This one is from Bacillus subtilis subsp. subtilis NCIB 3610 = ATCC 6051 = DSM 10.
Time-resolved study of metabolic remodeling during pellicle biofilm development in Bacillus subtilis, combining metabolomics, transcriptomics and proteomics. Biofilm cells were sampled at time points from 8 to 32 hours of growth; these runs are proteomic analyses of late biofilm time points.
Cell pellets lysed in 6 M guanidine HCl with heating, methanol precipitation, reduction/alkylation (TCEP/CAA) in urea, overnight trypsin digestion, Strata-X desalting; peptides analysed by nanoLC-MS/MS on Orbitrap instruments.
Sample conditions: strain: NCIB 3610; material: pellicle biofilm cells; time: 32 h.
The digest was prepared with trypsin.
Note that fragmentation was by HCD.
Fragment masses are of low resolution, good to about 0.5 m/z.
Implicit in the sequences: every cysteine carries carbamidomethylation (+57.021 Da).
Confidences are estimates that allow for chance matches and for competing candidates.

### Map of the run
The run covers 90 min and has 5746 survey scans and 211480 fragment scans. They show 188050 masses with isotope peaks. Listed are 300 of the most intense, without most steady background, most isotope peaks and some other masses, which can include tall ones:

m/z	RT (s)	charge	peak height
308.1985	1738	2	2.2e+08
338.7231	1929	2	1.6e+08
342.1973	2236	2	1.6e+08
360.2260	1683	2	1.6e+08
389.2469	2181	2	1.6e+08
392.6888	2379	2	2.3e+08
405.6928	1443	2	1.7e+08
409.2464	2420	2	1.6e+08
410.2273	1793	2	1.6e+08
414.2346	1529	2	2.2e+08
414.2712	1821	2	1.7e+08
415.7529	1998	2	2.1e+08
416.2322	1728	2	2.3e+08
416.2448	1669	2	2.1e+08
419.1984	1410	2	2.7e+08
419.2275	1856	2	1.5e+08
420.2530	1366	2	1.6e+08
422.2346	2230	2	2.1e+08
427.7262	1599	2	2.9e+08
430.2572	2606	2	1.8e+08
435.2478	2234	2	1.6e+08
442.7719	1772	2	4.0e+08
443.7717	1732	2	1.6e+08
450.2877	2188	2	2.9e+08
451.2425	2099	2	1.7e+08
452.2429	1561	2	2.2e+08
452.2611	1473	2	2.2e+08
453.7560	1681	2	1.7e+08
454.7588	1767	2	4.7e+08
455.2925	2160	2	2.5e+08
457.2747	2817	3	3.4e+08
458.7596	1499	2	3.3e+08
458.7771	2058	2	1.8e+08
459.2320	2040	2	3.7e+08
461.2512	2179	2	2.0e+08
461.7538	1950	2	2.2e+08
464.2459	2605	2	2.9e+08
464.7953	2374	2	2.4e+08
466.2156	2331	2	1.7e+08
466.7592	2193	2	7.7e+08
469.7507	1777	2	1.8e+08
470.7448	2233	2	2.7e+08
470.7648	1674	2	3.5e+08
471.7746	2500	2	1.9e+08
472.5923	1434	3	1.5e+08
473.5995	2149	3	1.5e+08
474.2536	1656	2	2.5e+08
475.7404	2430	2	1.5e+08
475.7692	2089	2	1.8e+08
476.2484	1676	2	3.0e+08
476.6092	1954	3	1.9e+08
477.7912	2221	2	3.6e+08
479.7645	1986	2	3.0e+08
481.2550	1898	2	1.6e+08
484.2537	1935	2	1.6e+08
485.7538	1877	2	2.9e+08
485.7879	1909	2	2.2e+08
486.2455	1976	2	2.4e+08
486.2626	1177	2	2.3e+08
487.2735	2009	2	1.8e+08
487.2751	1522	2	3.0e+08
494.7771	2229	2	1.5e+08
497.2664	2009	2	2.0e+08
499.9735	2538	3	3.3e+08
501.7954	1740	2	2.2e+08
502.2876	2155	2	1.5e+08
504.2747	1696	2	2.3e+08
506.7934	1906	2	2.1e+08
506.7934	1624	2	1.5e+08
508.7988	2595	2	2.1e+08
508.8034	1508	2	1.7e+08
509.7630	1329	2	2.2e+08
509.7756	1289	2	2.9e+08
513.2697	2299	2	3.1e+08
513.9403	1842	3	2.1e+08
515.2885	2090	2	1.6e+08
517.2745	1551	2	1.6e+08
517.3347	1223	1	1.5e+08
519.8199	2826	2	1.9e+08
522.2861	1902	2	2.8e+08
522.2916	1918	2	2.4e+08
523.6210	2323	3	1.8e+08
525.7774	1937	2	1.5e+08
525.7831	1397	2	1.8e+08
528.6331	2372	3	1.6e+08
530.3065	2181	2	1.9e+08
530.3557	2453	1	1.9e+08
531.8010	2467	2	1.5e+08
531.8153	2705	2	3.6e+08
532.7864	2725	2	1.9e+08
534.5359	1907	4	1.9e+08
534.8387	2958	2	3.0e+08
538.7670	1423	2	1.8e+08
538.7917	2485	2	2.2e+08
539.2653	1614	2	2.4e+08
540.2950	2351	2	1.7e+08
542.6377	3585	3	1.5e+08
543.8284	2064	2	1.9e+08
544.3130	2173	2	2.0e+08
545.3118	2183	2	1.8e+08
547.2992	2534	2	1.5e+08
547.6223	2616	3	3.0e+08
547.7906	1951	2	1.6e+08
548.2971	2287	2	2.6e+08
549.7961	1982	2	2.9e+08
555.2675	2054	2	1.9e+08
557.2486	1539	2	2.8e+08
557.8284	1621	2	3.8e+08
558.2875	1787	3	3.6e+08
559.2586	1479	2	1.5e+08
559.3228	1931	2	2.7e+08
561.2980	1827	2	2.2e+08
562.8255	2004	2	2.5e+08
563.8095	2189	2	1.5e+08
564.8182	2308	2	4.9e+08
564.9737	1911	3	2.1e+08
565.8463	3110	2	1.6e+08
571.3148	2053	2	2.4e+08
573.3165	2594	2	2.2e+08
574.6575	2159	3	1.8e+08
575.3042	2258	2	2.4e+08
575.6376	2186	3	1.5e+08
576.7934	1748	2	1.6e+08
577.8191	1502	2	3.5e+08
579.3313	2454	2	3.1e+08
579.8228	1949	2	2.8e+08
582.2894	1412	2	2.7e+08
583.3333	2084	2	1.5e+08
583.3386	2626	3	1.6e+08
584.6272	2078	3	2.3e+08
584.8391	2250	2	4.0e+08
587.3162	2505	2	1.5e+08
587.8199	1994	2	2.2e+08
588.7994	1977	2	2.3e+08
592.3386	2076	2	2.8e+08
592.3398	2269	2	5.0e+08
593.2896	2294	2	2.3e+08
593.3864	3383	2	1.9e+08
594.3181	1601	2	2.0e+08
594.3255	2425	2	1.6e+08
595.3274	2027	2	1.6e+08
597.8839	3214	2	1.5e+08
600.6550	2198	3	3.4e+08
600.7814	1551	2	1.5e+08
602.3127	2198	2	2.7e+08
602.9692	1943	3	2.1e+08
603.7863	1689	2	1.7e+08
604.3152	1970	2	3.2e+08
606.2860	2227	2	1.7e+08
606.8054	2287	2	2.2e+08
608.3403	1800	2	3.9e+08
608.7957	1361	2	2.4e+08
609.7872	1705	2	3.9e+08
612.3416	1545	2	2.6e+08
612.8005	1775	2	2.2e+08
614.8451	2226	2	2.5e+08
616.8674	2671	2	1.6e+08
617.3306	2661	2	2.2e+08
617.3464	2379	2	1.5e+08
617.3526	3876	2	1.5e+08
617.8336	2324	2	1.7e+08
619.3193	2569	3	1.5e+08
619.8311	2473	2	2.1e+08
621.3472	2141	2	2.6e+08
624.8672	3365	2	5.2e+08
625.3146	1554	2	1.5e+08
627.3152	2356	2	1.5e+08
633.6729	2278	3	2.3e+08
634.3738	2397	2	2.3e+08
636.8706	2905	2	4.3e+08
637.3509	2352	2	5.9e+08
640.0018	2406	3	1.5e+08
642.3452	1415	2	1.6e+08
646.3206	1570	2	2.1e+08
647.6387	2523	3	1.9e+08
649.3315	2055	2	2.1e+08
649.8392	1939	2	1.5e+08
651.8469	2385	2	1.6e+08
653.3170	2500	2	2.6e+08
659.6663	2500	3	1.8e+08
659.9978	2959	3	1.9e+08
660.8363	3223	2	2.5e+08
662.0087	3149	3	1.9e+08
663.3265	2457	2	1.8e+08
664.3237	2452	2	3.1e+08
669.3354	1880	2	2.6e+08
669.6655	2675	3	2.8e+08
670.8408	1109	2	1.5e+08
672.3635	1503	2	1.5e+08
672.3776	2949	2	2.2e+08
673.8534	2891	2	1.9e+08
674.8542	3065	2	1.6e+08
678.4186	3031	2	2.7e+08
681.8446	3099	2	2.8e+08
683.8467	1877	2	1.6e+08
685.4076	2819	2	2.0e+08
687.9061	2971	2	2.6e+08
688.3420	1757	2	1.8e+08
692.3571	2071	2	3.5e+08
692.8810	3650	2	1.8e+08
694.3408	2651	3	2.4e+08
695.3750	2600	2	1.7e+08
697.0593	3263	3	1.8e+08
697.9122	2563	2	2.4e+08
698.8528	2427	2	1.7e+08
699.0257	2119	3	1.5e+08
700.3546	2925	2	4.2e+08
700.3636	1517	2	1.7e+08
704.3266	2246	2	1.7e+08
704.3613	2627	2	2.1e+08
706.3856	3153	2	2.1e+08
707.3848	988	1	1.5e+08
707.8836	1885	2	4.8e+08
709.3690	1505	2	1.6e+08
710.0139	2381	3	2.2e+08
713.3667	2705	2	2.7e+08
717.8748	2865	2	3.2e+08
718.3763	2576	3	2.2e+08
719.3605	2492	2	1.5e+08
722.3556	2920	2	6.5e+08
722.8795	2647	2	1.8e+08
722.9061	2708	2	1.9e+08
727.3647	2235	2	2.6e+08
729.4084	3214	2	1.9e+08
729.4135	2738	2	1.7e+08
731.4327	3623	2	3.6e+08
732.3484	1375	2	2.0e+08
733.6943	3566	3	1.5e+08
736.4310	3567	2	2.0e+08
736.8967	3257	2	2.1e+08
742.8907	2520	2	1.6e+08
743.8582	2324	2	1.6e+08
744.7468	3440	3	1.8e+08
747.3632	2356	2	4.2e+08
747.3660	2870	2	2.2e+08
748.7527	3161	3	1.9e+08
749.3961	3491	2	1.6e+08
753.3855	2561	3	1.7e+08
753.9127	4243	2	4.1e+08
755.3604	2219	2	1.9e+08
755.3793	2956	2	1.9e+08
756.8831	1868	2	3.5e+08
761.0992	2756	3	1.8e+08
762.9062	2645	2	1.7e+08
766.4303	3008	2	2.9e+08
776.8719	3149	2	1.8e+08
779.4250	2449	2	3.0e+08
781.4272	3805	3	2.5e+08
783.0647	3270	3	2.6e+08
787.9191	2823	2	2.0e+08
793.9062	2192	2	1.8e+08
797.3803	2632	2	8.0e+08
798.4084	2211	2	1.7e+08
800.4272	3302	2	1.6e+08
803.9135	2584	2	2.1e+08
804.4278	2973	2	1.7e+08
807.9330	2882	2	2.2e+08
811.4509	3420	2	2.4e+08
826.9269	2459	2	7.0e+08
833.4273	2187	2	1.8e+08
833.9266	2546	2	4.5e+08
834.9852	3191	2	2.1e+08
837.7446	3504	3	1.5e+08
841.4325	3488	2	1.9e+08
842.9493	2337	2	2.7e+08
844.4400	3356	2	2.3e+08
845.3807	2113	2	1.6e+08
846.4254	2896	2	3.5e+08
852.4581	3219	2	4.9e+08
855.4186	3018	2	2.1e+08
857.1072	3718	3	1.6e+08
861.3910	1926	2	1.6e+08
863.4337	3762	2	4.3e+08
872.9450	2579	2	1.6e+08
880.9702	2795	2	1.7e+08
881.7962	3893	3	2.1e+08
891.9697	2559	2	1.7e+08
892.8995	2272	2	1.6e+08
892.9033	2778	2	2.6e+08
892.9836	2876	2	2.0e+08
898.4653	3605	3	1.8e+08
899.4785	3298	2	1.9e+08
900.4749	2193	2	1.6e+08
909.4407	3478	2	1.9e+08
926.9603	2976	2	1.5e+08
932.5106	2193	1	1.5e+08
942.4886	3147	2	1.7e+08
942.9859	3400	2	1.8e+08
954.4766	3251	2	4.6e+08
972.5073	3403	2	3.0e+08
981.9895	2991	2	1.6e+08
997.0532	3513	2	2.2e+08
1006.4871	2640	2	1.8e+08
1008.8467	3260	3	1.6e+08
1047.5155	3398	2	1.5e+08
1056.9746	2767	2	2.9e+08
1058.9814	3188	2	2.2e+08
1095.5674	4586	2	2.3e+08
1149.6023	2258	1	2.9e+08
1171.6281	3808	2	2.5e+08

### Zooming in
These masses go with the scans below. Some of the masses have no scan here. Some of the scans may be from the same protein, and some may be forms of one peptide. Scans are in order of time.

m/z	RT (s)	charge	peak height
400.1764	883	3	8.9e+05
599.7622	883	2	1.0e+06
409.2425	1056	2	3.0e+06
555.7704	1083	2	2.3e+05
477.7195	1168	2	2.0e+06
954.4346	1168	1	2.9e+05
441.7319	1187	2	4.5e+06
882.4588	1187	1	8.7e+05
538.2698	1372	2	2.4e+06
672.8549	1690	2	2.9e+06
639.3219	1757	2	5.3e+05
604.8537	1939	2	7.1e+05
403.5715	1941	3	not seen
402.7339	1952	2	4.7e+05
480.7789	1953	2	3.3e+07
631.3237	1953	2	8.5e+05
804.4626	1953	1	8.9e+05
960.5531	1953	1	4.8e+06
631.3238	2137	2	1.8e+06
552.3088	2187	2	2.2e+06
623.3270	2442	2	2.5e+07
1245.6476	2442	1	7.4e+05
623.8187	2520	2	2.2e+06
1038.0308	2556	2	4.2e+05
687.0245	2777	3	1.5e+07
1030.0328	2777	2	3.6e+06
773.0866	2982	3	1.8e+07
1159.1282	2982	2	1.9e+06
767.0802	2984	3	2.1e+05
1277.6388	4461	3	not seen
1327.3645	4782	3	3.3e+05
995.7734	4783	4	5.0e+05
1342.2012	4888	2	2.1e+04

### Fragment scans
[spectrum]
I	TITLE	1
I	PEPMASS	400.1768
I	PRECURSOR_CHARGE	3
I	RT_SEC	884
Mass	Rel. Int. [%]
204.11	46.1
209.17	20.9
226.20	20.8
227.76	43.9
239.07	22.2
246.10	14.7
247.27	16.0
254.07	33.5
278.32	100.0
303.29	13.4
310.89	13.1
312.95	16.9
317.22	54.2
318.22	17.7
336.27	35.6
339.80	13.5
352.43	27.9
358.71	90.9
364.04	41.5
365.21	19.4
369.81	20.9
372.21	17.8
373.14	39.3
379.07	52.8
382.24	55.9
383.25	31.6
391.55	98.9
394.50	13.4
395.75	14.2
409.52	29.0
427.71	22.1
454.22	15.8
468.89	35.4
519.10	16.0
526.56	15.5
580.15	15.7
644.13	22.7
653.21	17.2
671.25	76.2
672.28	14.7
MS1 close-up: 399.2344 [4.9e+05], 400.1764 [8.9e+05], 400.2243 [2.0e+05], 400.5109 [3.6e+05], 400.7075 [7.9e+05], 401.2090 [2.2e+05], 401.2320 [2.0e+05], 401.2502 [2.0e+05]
Peptide call: M(ox)DHEDTHLGK (99%)
Protein: Uncharacterized protein YqhY (yqhY, P54519)
Explained peaks: 204.11 = y2; 227.76 = y4++; 278.32 = y5++; 317.22 = y3; 372.21 = a3; 373.14 = b6++; 394.50 = precursor-H2O+++; 454.22 = y4; 468.89 = y8++; 526.56 = y9++ or b9++; 644.13 = b5

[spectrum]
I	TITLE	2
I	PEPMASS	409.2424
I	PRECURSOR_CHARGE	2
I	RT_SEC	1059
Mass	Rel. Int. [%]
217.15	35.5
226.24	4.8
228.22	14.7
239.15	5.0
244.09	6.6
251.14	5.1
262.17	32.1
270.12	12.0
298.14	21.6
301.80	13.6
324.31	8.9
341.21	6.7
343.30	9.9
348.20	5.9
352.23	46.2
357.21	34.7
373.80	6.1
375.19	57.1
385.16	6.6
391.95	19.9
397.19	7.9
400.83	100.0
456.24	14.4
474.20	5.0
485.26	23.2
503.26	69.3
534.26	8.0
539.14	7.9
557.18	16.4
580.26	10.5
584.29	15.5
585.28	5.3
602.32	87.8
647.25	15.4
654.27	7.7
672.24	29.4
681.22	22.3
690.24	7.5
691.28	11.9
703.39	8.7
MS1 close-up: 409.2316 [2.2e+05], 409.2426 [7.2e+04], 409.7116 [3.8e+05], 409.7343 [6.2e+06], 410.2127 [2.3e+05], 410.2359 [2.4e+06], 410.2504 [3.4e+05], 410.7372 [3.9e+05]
Peptide call: none found

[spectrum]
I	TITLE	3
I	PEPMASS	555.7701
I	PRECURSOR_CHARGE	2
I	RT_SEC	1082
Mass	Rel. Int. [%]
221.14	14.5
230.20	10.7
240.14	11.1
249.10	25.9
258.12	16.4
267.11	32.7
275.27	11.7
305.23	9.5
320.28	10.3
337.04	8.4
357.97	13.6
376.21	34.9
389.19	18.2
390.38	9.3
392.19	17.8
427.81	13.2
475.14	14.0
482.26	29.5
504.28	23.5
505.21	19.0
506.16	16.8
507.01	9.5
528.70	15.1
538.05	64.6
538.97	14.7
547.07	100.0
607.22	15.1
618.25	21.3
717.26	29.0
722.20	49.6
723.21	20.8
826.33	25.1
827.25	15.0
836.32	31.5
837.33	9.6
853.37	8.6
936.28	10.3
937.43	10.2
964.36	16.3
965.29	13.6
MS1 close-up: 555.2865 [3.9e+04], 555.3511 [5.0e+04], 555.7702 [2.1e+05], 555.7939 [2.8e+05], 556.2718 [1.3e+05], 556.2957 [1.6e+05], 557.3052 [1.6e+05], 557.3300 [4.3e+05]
Peptide call: RYWTDNQK (99%)
Protein: Uncharacterized protein YjdB (yjdB, O31643)
Explained peaks: 258.12 = y2-NH3; 389.19 = y3; 504.28 = y4; 506.16 = b3; 547.07 = precursor-H2O++; 607.22 = b4; 722.20 = b5; 723.21 = b5 M+1; 836.32 = b6; 837.33 = b6 M+1; 964.36 = b7

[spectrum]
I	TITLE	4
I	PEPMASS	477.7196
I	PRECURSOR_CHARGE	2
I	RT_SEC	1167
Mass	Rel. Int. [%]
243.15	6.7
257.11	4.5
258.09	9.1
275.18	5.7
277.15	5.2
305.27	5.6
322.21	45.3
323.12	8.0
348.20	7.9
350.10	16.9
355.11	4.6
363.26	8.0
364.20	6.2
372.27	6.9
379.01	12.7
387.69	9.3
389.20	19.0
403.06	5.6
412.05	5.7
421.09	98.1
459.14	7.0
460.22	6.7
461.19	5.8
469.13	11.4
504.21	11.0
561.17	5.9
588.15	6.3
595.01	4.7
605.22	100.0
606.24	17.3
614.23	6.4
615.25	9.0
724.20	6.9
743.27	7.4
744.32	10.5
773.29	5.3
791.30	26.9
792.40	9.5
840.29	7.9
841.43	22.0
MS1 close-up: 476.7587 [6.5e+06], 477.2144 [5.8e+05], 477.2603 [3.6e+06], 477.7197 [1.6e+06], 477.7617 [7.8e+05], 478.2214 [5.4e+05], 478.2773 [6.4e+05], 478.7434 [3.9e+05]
Compared with scan 3, this peptide measures about 156.10 Da lighter. Shared peaks include that scan's y3 and y4. Moved by the same mass: that scan's b3 to 350.10 (b2 here).
Peptide call: YWTDNQK (99%)
Protein: Uncharacterized protein YjdB (yjdB, O31643)
Explained peaks: 257.11 = y2-H2O; 258.09 = y2-NH3; 275.18 = y2; 322.21 = a2; 350.10 = b2; 389.20 = y3; 504.21 = y4; 588.15 = y5-NH3; 605.22 = y5; 606.24 = y5 M+1; 773.29 = y6-H2O; 791.30 = y6; 792.40 = y6 M+1

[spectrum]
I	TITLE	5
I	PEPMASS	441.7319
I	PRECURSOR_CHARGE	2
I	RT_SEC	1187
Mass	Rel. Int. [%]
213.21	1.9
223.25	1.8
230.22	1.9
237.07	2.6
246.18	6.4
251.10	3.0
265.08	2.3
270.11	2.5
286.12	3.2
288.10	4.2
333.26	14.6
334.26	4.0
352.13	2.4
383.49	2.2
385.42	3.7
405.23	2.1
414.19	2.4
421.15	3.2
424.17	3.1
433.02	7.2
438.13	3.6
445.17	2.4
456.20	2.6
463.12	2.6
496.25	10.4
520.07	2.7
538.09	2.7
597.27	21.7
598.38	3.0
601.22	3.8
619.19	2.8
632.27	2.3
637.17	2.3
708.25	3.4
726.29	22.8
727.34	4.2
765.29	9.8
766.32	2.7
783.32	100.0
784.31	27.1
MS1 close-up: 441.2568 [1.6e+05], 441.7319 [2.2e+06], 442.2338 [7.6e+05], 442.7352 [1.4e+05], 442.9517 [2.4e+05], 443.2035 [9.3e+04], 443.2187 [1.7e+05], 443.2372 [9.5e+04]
Peptide call: VGETYSVK (99%)
Protein: Uncharacterized protein YjdB (yjdB, O31643)
Explained peaks: 246.18 = y2; 286.12 = b3; 333.26 = y3; 496.25 = y4; 597.27 = y5; 598.38 = y5 M+1; 619.19 = b6-H2O; 637.17 = b6; 726.29 = y6; 727.34 = y6 M+1; 765.29 = y7-H2O; 783.32 = y7; 784.31 = y7 M+1

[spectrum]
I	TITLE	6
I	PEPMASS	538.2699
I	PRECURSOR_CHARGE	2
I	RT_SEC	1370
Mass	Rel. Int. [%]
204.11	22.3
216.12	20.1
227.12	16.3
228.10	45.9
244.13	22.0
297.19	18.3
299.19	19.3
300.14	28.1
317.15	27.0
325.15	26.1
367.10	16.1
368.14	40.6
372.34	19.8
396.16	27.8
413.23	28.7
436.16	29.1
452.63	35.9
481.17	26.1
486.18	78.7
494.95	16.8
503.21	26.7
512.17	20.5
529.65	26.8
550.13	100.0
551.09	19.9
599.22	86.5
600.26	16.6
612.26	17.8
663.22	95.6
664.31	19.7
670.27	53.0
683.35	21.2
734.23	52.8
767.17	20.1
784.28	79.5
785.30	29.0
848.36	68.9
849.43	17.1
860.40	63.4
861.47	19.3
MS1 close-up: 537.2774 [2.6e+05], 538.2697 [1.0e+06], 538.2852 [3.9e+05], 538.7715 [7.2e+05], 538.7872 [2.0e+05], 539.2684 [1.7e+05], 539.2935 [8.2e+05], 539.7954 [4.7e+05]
Peptide call: GGINALNNM(ox)R (99%)
Protein: FMN-dependent NADPH-azoreductase (azr, O07529)
Explained peaks: 228.10 = b3; 325.15 = b4-NH3; 368.14 = y6++; 396.16 = b5-NH3; 413.23 = b5; 436.16 = y3; 481.17 = y8++; 550.13 = y4; 551.09 = y4 M+1; 663.22 = y5; 664.31 = y5 M+1; 734.23 = y6; 848.36 = y7; 849.43 = y7 M+1

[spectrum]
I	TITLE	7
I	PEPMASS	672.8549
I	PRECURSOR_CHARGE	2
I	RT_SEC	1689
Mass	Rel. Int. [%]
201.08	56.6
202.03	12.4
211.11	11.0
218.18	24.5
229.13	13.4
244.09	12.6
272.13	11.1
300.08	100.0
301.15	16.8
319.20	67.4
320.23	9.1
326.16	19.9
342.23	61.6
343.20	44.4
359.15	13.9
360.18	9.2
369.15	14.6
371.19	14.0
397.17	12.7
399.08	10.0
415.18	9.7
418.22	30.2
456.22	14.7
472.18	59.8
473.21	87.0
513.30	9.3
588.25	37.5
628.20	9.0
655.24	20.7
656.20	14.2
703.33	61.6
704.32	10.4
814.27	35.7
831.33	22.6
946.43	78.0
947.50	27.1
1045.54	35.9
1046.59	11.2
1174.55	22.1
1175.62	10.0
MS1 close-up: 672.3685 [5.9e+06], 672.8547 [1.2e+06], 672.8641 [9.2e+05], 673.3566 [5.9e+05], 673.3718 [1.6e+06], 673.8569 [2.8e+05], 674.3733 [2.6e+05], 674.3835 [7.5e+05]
Peptide call: VAEVDQN(deam)GLVTAK (98%)
Protein: Uncharacterized protein YjdB (yjdB, O31643)
Explained peaks: 201.08 = y2-NH3; 218.18 = y2; 272.13 = a3; 300.08 = b3; 319.20 = y3; 371.19 = a4; 399.08 = b4; 418.22 = y4; 513.30 = y5-H2O; 588.25 = y6; 703.33 = y7; 704.32 = y7 M+1; 814.27 = b8; 831.33 = y8; 946.43 = y9; 947.50 = y9 M+1; 1045.54 = y10; 1046.59 = y10 M+1; 1174.55 = y11; 1175.62 = y11 M+1

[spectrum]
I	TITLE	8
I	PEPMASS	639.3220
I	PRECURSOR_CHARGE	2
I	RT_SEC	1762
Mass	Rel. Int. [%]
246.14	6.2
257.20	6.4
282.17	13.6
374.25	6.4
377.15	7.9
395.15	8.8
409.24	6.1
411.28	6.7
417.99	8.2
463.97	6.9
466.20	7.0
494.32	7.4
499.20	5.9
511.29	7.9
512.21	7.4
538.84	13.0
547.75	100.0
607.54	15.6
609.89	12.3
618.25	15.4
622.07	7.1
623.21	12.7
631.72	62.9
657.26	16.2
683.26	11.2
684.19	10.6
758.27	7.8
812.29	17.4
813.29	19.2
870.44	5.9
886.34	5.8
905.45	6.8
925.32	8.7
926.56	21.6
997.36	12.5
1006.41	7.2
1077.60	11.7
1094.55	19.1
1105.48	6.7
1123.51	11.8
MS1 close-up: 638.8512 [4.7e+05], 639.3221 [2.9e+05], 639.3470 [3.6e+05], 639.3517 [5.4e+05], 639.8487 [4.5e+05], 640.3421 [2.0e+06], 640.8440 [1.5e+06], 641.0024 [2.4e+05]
Peptide call: M(ox)NM(ox)LVINGTPR (90%)
Protein: FMN-dependent NADPH-azoreductase (azr, O07529)
Explained peaks: 409.24 = b3; 494.32 = a4; 657.26 = y6; 905.45 = b8; 1006.41 = b9

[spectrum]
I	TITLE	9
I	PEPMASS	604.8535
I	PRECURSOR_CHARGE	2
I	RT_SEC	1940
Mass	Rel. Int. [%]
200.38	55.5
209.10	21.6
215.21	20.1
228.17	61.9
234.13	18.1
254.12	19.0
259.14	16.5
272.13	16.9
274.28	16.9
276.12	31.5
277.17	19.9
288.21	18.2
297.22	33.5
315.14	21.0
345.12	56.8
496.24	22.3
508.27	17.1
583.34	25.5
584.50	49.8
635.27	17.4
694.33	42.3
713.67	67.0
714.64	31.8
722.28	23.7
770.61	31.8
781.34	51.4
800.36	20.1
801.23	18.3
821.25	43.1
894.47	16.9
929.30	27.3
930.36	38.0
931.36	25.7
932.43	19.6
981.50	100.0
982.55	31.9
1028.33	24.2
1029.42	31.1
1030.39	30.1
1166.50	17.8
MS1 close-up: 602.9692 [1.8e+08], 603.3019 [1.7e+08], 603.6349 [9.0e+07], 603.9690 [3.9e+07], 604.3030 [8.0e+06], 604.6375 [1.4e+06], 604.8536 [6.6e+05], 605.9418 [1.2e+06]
Peptide call: NISISPTHVIK (99%)
Protein: Uncharacterized protein YjdB (yjdB, O31643)
Explained peaks: 228.17 = b2; 315.14 = b3; 496.24 = y4; 694.33 = y6; 781.34 = y7; 894.47 = y8; 981.50 = y9; 982.55 = y9 M+1

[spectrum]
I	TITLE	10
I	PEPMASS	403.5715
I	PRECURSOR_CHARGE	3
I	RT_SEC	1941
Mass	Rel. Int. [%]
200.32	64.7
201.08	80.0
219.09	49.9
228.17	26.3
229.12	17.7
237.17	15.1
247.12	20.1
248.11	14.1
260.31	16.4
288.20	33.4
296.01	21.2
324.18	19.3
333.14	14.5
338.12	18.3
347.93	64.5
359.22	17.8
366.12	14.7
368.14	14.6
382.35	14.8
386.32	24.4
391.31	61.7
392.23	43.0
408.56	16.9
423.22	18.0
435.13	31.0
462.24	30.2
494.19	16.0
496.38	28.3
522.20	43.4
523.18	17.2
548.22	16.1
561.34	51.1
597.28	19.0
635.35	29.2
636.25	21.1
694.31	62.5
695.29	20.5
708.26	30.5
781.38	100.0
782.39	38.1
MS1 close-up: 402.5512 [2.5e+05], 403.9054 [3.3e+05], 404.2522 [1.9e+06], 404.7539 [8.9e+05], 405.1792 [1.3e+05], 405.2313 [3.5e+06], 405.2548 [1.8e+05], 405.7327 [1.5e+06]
The same neutral mass as scan 9, in a different charge state and at about the same time. Shared peaks include scan 9's b2, y4, y6 and y7.
Peptide call: NISISPTHVIK (99%)
Protein: Uncharacterized protein YjdB (yjdB, O31643)
Explained peaks: 228.17 = b2; 347.93 = y6++; 359.22 = y3; 382.35 = y7-H2O++; 391.31 = y7++; 496.38 = y4; 548.22 = y10++; 597.28 = y5; 694.31 = y6; 695.29 = y6 M+1; 781.38 = y7; 782.39 = y7 M+1

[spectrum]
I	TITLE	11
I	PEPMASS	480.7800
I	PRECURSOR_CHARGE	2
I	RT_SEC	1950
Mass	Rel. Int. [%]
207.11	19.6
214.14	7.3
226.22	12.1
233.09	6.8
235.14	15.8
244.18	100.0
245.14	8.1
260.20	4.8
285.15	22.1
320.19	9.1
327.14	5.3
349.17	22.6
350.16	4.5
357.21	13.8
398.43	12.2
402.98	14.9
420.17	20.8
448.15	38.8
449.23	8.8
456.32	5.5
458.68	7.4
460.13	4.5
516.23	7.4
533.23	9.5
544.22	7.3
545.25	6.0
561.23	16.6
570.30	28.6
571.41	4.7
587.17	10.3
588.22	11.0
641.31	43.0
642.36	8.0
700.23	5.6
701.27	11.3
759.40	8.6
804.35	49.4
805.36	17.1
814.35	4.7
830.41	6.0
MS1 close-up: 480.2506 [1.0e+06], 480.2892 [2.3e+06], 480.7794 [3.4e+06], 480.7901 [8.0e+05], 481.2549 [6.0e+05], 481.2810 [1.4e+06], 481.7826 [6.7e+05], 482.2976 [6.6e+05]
Peptide call: GVYANVIPK (99%)
Protein: FMN-dependent NADPH-azoreductase (azr, O07529)
Explained peaks: 244.18 = y2; 320.19 = b3; 357.21 = y3; 402.98 = y7++; 456.32 = y4; 570.30 = y5; 571.41 = y5 M+1; 587.17 = b6-NH3; 641.31 = y6; 642.36 = y6 M+1; 700.23 = b7-NH3; 804.35 = y7; 805.36 = y7 M+1; 814.35 = b8

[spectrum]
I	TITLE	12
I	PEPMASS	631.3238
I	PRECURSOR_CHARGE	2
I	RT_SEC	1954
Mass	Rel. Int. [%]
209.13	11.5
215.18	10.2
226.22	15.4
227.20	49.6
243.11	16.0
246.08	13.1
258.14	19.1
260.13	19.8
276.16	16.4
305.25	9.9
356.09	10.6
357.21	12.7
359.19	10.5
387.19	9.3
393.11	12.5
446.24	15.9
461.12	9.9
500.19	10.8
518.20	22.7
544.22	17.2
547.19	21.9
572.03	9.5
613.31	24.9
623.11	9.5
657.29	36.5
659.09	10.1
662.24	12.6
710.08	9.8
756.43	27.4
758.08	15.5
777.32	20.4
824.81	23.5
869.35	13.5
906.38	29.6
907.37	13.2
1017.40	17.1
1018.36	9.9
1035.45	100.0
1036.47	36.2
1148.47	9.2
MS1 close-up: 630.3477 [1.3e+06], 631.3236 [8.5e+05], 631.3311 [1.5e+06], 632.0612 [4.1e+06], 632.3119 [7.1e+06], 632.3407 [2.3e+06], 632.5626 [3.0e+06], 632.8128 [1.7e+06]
Peptide call: MNM(ox)LVINGTPR (65%) / M(ox)NMLVINGTPR (25%)
The doubt is over which residue is modified.
Protein: FMN-dependent NADPH-azoreductase (azr, O07529)
Explained peaks (best match): 246.08 = b2; 356.09 = y3-NH3; 393.11 = b3; 544.22 = y5; 657.29 = y6; 756.43 = y7; 869.35 = y8

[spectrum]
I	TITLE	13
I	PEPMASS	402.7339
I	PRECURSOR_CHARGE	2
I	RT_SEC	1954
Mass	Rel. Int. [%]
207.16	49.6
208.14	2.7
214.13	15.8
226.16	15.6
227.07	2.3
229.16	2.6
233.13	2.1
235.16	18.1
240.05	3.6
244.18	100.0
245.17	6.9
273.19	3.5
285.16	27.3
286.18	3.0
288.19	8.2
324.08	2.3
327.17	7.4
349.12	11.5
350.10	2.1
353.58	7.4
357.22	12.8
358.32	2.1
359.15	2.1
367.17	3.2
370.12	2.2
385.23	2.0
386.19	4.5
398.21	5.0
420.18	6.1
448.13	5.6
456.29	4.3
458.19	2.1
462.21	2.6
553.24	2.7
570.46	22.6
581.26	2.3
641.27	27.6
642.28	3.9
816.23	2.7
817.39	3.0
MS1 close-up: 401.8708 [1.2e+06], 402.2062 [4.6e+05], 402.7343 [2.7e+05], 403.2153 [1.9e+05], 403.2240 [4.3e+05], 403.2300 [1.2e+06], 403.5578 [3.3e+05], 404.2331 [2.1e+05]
Against scan 11, this peptide measures about 156.09 Da lighter. The two peak together, so the shorter may have broken off the longer in the ion source. Recurring here: scan 11's y2, y3, y4 and y5.
Peptide call: YANVIPK (99%)
Protein: FMN-dependent NADPH-azoreductase (azr, O07529)
Explained peaks: 207.16 = a2; 226.16 = y2-H2O; 235.16 = b2; 244.18 = y2; 349.12 = b3; 350.10 = b3 M+1; 357.22 = y3; 358.32 = y3 M+1; 420.18 = a4; 448.13 = b4; 456.29 = y4; 553.24 = y5-NH3; 570.46 = y5; 641.27 = y6 or b6-NH3

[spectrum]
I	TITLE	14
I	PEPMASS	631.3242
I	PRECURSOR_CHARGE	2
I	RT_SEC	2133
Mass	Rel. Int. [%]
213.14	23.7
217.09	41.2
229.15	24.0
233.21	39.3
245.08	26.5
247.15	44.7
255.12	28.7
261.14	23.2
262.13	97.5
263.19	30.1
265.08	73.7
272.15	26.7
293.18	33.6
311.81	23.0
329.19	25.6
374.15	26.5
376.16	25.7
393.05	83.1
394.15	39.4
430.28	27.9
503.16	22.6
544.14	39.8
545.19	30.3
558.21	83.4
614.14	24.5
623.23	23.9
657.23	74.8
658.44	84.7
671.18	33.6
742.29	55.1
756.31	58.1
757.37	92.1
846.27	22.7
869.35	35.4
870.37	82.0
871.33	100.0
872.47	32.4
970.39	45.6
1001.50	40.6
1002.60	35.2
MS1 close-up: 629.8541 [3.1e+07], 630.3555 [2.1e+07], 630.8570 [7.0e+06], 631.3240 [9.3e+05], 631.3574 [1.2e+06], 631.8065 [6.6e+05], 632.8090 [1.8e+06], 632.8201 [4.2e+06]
Peptide call: M(ox)NMLVINGTPR (90%) / MNM(ox)LVINGTPR (5%)
The doubt is over which residue is modified.
Protein: FMN-dependent NADPH-azoreductase (azr, O07529)
Explained peaks (best match): 245.08 = b2-NH3; 255.12 = y2-NH3; 272.15 = y2; 329.19 = y6++; 393.05 = b3; 430.28 = y4; 544.14 = y5; 558.21 = y10++; 623.23 = precursor-NH3++; 657.23 = y6; 756.31 = y7; 869.35 = y8; 871.33 = b8-H2O; 872.47 = b8-H2O M+1

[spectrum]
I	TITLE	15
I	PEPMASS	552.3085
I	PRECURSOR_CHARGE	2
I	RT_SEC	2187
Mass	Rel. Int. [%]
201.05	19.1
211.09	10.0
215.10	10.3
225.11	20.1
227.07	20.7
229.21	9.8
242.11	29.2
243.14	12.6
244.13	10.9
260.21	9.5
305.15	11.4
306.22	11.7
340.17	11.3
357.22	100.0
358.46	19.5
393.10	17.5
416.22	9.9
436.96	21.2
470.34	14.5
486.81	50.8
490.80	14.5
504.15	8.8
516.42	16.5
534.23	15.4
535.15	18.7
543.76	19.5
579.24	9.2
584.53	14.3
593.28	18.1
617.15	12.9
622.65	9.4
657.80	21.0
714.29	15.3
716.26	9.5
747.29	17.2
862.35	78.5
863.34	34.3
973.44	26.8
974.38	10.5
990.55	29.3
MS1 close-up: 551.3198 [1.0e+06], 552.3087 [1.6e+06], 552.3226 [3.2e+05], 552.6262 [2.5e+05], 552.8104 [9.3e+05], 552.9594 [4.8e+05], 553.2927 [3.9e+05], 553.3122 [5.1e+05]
Peptide call: IQDYNLPLK (99%)
Protein: Uncharacterized protein YjdB (yjdB, O31643)
Explained peaks: 225.11 = b2-NH3; 242.11 = b2; 260.21 = y2; 340.17 = b3-NH3 or y3-NH3; 357.22 = y3 or b3; 470.34 = y4; 486.81 = y8-H2O++; 584.53 = y5; 617.15 = b5-NH3; 747.29 = b6 or y6; 862.35 = y7; 863.34 = y7 M+1; 973.44 = y8-NH3; 974.38 = y8-NH3 M+1; 990.55 = y8

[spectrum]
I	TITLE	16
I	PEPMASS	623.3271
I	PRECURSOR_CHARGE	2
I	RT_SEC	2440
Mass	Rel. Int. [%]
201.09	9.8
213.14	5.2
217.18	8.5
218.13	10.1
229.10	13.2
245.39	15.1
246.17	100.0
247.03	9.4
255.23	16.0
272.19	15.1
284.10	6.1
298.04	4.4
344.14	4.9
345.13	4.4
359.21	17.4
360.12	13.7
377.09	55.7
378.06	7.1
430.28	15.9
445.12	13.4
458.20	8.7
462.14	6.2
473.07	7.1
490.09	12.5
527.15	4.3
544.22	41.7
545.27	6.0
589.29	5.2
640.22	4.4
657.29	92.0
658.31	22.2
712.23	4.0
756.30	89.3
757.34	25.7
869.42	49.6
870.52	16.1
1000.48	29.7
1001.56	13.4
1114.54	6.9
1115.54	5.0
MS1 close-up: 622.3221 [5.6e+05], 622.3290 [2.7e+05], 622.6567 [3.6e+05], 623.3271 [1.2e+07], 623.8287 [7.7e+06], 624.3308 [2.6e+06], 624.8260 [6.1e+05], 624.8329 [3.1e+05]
Against scan 14, the neutral mass is about 15.99 Da lighter. Shared peaks include that scan's y2, y4, y5, y6, y7 and y8. Moved by the same mass: scan 14's b3 to 377.09.
Peptide call: MNMLVINGTPR (99%)
Protein: FMN-dependent NADPH-azoreductase (azr, O07529)
Explained peaks: 218.13 = a2; 229.10 = b2-NH3; 246.17 = b2; 272.19 = y2; 377.09 = b3; 378.06 = b3 M+1; 430.28 = y4; 462.14 = a4; 473.07 = b4-NH3; 490.09 = b4; 527.15 = y5-NH3; 544.22 = y5; 545.27 = y5 M+1; 589.29 = b5; 640.22 = y6-NH3; 657.29 = y6; 658.31 = y6 M+1; 756.30 = y7; 757.34 = y7 M+1; 869.42 = y8; 870.52 = y8 M+1; 1000.48 = y9; 1001.56 = y9 M+1; 1114.54 = y10; 1115.54 = y10 M+1

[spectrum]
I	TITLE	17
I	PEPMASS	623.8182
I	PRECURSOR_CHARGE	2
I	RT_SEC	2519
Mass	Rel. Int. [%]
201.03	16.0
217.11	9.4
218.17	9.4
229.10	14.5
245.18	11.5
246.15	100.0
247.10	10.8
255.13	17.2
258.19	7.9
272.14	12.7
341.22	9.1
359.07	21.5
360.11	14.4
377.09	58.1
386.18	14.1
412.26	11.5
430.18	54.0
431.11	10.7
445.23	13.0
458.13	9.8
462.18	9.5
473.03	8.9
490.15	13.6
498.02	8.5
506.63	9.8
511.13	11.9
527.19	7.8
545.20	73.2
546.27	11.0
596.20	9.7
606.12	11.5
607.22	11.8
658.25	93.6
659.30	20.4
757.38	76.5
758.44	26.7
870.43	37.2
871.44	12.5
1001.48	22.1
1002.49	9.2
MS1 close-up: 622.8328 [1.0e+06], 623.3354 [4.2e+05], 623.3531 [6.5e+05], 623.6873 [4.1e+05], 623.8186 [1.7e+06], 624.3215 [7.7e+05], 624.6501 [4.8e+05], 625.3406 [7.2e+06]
Compared with scan 16, the neutral mass is about 0.98 Da heavier. Recurring here: that scan's b2, b3, b4, y2 and y4.
Peptide call: MNMLVIN(deam)GTPR (99%)
Protein: FMN-dependent NADPH-azoreductase (azr, O07529)
Explained peaks: 229.10 = b2-NH3; 246.15 = b2; 255.13 = y2-NH3; 272.14 = y2; 359.07 = b3-H2O; 377.09 = b3; 412.26 = y4-H2O; 430.18 = y4; 431.11 = y4 M+1; 462.18 = a4; 490.15 = b4; 527.19 = y5-H2O; 545.20 = y5; 546.27 = y5 M+1; 658.25 = y6; 659.30 = y6 M+1; 757.38 = y7; 758.44 = y7 M+1; 870.43 = y8; 871.44 = y8 M+1; 1001.48 = y9; 1002.49 = y9 M+1

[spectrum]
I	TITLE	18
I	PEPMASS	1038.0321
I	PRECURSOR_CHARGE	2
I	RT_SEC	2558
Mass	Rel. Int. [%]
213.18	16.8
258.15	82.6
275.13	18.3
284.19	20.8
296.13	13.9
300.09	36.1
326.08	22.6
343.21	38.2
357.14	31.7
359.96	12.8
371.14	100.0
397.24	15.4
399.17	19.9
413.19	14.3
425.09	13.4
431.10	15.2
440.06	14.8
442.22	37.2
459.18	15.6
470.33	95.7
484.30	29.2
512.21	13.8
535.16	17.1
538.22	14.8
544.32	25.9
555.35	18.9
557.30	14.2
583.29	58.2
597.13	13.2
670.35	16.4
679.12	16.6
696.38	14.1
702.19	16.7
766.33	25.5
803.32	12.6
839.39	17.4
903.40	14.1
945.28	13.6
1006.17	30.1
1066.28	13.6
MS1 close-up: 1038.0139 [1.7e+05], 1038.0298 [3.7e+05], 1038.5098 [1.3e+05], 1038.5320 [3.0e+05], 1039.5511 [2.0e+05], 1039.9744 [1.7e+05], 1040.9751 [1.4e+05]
Peptide call: ADAIVLLSPEYHSGM(ox)SGALK (70%) / ADAIVLISPEYHSGM(ox)SGALK (30%)
These differ only by I and L, which have the same mass.
Protein: FMN-dependent NADPH-azoreductase (azr, O07529)
Explained peaks (best match): 258.15 = b3; 343.21 = a4; 371.14 = b4; 442.22 = a5; 470.33 = b5; 555.35 = a6; 583.29 = b6; 696.38 = b7; 766.33 = y8; 803.32 = y15++; 903.40 = y9

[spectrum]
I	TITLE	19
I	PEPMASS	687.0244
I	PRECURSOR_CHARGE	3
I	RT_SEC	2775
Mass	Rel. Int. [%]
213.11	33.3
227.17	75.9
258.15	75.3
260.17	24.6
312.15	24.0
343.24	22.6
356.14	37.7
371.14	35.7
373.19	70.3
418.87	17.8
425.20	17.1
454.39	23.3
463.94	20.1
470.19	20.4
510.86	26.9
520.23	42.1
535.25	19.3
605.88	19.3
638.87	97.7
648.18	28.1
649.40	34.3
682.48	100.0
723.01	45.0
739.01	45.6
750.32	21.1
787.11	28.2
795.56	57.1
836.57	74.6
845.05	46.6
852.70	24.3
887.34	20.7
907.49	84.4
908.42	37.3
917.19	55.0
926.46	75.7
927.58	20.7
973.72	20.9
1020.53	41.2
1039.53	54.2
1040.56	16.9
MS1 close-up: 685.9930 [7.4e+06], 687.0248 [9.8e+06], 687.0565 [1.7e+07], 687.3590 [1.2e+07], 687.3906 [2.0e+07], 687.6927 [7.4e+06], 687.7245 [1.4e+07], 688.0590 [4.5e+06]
Peptide call: ADAIVLLSPEYHSGMSGALK (70%) / ADAIVLISPEYHSGMSGALK (30%)
These differ only by I and L, which have the same mass.
Protein: FMN-dependent NADPH-azoreductase (azr, O07529)
Explained peaks (best match): 258.15 = b3; 260.17 = y2; 343.24 = a4; 371.14 = b4; 470.19 = b5; 638.87 = y12++; 682.48 = y13++; 739.01 = y14++; 750.32 = y8; 795.56 = y15++; 836.57 = b16++; 845.05 = y16++; 887.34 = y9

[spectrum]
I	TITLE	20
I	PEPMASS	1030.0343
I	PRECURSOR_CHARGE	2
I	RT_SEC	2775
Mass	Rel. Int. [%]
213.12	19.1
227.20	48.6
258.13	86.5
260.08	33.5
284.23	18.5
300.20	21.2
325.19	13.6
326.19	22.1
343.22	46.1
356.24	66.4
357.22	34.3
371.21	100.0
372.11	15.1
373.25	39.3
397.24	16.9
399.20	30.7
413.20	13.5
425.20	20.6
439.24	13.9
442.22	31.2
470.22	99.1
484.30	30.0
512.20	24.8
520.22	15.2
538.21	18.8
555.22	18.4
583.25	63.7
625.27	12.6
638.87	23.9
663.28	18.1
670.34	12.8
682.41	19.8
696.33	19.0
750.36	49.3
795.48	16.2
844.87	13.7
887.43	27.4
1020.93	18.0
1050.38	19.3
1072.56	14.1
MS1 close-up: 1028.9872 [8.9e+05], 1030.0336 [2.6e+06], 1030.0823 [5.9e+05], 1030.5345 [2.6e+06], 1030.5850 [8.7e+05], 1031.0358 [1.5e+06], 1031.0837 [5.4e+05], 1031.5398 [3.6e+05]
Peptide call: ADAIVLLSPEYHSGMSGALK (70%) / ADAIVLISPEYHSGMSGALK (30%)
These differ only by I and L, which have the same mass.
Protein: FMN-dependent NADPH-azoreductase (azr, O07529)
Explained peaks (best match): 258.13 = b3; 260.08 = y2; 343.22 = a4; 371.21 = b4; 372.11 = b4 M+1; 442.22 = a5; 470.22 = b5; 555.22 = a6; 583.25 = b6; 638.87 = y12++; 663.28 = y7; 682.41 = y13++; 696.33 = b7; 750.36 = y8; 795.48 = y15++; 844.87 = y16++; 887.43 = y9; 1020.93 = precursor-H2O++; 1050.38 = y10

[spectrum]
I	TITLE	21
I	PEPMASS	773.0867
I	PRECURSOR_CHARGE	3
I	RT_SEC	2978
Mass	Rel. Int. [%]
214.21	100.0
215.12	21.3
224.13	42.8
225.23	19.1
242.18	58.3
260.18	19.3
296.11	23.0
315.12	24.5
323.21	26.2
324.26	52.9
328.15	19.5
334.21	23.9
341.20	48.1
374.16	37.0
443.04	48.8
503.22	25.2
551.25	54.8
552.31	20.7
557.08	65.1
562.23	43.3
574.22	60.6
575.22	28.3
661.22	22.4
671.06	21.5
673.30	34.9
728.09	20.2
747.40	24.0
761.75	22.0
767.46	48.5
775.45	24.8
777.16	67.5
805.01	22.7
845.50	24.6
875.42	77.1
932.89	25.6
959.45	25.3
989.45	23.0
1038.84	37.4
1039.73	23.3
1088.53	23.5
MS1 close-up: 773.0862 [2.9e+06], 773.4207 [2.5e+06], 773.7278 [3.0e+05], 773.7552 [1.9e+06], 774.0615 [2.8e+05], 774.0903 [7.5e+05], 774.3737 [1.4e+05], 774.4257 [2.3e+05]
Peptide call: QLVLDPVHIDVENATVAENIK (99%)
Protein: FMN-dependent NADPH-azoreductase (azr, O07529)
Explained peaks: 214.21 = a2; 242.18 = b2 or y2-H2O; 260.18 = y2; 323.21 = b3-H2O; 341.20 = b3; 374.16 = y3; 503.22 = y4; 551.25 = b5-H2O or y15+++; 574.22 = y5; 575.22 = y5 M+1; 673.30 = y6; 747.40 = b7-H2O; 777.16 = y14++; 845.50 = y8; 875.42 = y16++; 932.89 = y17++; 959.45 = y9; 989.45 = y18++; 1038.84 = y19++; 1088.53 = y10

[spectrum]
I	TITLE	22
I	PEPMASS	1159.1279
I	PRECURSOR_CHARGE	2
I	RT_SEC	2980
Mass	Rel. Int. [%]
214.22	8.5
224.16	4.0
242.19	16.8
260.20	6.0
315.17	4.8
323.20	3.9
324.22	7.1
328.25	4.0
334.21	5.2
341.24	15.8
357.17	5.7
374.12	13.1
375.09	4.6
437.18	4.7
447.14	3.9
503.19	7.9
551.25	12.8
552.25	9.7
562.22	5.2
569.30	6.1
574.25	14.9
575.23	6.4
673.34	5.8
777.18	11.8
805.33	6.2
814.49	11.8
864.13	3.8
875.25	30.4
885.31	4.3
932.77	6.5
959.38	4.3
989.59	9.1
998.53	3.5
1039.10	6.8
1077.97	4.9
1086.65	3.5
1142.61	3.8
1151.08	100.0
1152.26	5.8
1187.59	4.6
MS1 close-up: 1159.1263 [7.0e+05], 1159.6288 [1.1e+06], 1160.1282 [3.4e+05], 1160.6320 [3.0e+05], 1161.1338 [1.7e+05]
Same neutral mass as scan 21, at another charge and at about the same time. The peaks in common include scan 21's y2, y3, y4, y5, y6, y9, y14++ and y16++.
Peptide call: QLVLDPVHIDVENATVAENIK (99%)
Protein: FMN-dependent NADPH-azoreductase (azr, O07529)
Explained peaks: 214.22 = a2; 224.16 = b2-H2O; 242.19 = b2 or y2-H2O; 260.20 = y2; 323.20 = b3-H2O; 324.22 = b3-NH3; 341.24 = b3; 357.17 = y3-NH3; 374.12 = y3; 375.09 = y3 M+1; 437.18 = b4-NH3; 503.19 = y4; 551.25 = b5-H2O; 569.30 = b5; 574.25 = y5; 575.23 = y5 M+1; 673.34 = y6; 777.18 = y14++; 875.25 = y16++; 885.31 = b8-NH3; 959.38 = y9; 998.53 = b9-NH3; 1151.08 = precursor-NH3++; 1187.59 = y11

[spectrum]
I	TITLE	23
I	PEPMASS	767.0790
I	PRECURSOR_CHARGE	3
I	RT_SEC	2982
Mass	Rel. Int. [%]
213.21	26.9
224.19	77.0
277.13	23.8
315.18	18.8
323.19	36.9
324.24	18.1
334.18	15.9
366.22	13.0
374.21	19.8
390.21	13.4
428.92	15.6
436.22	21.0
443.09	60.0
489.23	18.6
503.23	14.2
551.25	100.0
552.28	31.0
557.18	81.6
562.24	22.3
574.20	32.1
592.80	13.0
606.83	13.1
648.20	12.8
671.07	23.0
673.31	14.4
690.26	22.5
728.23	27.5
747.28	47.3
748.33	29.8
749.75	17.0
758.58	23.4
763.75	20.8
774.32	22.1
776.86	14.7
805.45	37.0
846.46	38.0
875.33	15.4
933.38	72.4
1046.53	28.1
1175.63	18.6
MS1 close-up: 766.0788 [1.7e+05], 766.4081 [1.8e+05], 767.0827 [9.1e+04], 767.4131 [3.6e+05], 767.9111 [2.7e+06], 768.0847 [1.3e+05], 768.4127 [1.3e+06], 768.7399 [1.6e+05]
Compared with scan 21, the neutral mass is about 18.02 Da lighter. Shared peaks include that scan's y3, y4, y5, y6, y14++ and y16++.
Peptide call: QLVLD(-h2o)PVHIDVENATVAENIK (55%) / QLVLDPVHID(-h2o)VENATVAENIK (20%) / QLVLDPVHIDVE(-h2o)NATVAENIK (5%)
The doubt is over which residue is modified.
Protein: FMN-dependent NADPH-azoreductase (azr, O07529), if the peptide is right
Explained peaks (best match): 323.19 = b3-H2O; 374.21 = y3; 436.22 = b4-H2O; 443.09 = b8++; 503.23 = y4; 551.25 = b5; 552.28 = b5 M+1; 557.18 = b10++ or y5-NH3; 574.20 = y5; 606.83 = b11++; 648.20 = b6; 671.07 = b12++; 673.31 = y6; 728.23 = b13++; 747.28 = b7; 748.33 = b7 M+1; 763.75 = b14++; 774.32 = y7; 776.86 = y14++; 875.33 = y16++

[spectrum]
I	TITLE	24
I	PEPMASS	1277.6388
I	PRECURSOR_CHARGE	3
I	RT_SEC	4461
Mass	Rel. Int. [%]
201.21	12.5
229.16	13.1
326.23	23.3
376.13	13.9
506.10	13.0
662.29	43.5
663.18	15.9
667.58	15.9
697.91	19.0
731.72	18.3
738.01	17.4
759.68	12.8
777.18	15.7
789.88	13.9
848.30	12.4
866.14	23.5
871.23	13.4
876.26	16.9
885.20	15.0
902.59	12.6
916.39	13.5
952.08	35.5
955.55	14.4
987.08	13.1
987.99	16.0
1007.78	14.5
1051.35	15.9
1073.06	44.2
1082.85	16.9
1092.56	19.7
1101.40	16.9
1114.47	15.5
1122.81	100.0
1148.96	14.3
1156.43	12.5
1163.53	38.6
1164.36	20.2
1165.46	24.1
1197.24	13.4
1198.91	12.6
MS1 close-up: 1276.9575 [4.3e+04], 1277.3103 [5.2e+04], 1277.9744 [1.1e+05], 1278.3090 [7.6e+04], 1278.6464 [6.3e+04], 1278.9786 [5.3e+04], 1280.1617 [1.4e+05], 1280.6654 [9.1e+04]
Peptide call: MDHEDTHLGKVEIAPEVIEVIAGIAASEVDGVAEMR (90%)
Protein: Uncharacterized protein YqhY (yqhY, P54519)
Explained peaks: 506.10 = y4; 662.29 = y6; 663.18 = y6 M+1; 777.18 = y7; 866.14 = b7; 876.26 = y8; 1007.78 = b18++; 1163.53 = y23++ or y11

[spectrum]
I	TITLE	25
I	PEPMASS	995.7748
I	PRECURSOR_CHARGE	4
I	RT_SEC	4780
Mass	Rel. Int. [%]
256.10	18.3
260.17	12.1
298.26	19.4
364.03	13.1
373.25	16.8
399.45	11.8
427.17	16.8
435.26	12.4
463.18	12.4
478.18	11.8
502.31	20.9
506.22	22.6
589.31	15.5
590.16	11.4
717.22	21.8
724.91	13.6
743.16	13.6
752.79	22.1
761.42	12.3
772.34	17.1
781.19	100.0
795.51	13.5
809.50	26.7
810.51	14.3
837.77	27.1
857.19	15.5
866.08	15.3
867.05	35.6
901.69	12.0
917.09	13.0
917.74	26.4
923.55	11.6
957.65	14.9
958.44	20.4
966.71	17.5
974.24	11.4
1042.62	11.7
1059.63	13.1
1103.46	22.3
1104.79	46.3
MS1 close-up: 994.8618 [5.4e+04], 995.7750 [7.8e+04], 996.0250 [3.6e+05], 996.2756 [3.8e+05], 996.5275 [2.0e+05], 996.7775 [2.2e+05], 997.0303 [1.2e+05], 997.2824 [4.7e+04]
Peptide call: IAASYIAALYHTDLIDLSEFVLPVFNGEAEQSELLK (90%)
Protein: FMN-dependent NADPH-azoreductase (azr, O07529)
Explained peaks: 256.10 = b3; 260.17 = y2; 373.25 = y3; 502.31 = y4; 506.22 = b5; 589.31 = y5; 761.42 = b8; 781.19 = y14++; 957.65 = b18-H2O++; 966.71 = b18++; 1059.63 = y19-H2O++; 1103.46 = y10; 1104.79 = b20++

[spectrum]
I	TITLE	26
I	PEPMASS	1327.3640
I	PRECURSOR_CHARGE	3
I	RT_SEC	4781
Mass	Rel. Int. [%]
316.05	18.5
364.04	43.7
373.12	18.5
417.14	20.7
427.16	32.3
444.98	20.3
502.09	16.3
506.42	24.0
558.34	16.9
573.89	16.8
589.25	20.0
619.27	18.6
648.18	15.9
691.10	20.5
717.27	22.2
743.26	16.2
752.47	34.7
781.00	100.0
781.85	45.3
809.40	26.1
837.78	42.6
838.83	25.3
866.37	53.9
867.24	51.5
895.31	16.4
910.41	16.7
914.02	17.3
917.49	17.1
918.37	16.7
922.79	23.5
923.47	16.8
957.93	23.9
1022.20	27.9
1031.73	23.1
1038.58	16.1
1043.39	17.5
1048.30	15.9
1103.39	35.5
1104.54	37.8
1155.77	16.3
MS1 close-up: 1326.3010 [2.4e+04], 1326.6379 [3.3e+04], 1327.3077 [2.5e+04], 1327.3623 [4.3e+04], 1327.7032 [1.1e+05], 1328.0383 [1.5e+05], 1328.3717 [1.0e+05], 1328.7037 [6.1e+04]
The same neutral mass as scan 25, in a different charge state and at about the same time. Shared peaks include that scan's b20++, y3, y4, y5, y10 and y14++.
Peptide call: IAASYIAALYHTDLIDLSEFVLPVFNGEAEQSELLK (90%)
Protein: FMN-dependent NADPH-azoreductase (azr, O07529)
Explained peaks: 373.12 = y3; 502.09 = y4; 589.25 = y5; 619.27 = b6; 717.27 = y6; 743.26 = b8-H2O; 752.47 = b14++; 781.00 = y14++; 866.37 = b16++; 917.49 = y8; 922.79 = b17++; 1103.39 = y10; 1104.54 = b20++

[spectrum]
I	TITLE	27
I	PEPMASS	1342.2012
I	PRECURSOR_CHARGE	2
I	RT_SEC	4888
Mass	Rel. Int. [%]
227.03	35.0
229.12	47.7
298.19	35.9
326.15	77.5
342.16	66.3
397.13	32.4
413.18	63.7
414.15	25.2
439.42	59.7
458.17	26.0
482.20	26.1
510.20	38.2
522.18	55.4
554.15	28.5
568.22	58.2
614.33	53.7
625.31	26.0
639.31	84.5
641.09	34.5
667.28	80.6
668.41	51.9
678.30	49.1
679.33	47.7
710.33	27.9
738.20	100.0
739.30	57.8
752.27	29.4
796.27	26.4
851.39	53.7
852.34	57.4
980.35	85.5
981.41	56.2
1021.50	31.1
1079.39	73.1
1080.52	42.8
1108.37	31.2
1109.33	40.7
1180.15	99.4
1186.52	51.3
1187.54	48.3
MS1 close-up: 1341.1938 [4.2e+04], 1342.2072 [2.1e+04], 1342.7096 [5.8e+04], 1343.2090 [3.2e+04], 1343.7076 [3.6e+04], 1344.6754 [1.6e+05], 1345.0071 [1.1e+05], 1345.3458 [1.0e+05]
Peptide call: VEIAPEVIEVIAGIAASEVDGVAEM(ox)R (99%)
Protein: Uncharacterized protein YqhY (yqhY, P54519)
Explained peaks: 229.12 = b2; 342.16 = b3; 413.18 = b4; 482.20 = a5; 510.20 = b5; 522.18 = y4; 639.31 = b6; 678.30 = y6; 710.33 = a7; 851.39 = b8; 852.34 = y17++; 980.35 = b9; 981.41 = b9 M+1; 1021.50 = y9; 1108.37 = y10

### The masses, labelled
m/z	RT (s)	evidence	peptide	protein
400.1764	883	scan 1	M(ox)DHEDTHLGK	yqhY
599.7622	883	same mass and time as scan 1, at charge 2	M(ox)DHEDTHLGK	yqhY
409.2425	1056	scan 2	no label	-
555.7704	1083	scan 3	RYWTDNQK	yjdB
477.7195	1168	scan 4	YWTDNQK	yjdB
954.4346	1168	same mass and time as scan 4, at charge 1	YWTDNQK	yjdB
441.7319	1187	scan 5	VGETYSVK	yjdB
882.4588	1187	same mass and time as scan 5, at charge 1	VGETYSVK	yjdB
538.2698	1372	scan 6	GGINALNNM(ox)R	azr
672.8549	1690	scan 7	VAEVDQN(deam)GLVTAK	yjdB
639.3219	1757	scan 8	M(ox)NM(ox)LVINGTPR	azr
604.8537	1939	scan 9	NISISPTHVIK	yjdB
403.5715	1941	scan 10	NISISPTHVIK	yjdB
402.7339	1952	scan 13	YANVIPK	azr
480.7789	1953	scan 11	GVYANVIPK	azr
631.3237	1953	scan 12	MNM(ox)LVINGTPR (site uncertain)	azr
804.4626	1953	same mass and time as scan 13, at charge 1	YANVIPK	azr
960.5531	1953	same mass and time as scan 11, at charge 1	GVYANVIPK	azr
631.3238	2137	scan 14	M(ox)NMLVINGTPR (site uncertain)	azr
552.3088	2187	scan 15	IQDYNLPLK	yjdB
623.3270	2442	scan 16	MNMLVINGTPR	azr
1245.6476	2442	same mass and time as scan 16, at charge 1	MNMLVINGTPR	azr
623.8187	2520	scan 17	MNMLVIN(deam)GTPR	azr
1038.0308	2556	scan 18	ADAIVLLSPEYHSGM(ox)SGALK (I or L uncertain)	azr
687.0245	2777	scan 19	ADAIVLLSPEYHSGMSGALK (I or L uncertain)	azr
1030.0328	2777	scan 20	ADAIVLLSPEYHSGMSGALK (I or L uncertain)	azr
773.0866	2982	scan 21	QLVLDPVHIDVENATVAENIK	azr
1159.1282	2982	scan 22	QLVLDPVHIDVENATVAENIK	azr
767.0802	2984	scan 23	QLVLD(-h2o)PVHIDVENATVAENIK (uncertain)	azr, if the peptide is right
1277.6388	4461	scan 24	MDHEDTHLGKVEIAPEVIEVIAGIAASEVDGVAEMR	yqhY
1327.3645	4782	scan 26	IAASYIAALYHTDLIDLSEFVLPVFNGEAEQSELLK	azr
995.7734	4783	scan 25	IAASYIAALYHTDLIDLSEFVLPVFNGEAEQSELLK	azr
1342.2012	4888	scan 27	VEIAPEVIEVIAGIAASEVDGVAEM(ox)R	yqhY

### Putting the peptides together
- Scans 1, 24 and 27: 3 peptides of Uncharacterized protein YqhY (yqhY, P54519). These scans cover residues 9-44 of its 135 residues.
- Scans 3, 4, 5, 7, 9, 10 and 15: 6 peptides of Uncharacterized protein YjdB (yjdB, O31643). These scans cover residues 38-65 and 71-91 of its 115 residues.
- Scans 6, 8, 11, 12, 13, 14, 16, 17, 18, 19, 20, 21, 22, 25 and 26: 7 peptides of FMN-dependent NADPH-azoreductase (azr, O07529). These scans cover residues 1-11, 18-53, 64-83, 110-119 and 124-153 of its 174 residues. Scan 23 may belong here too.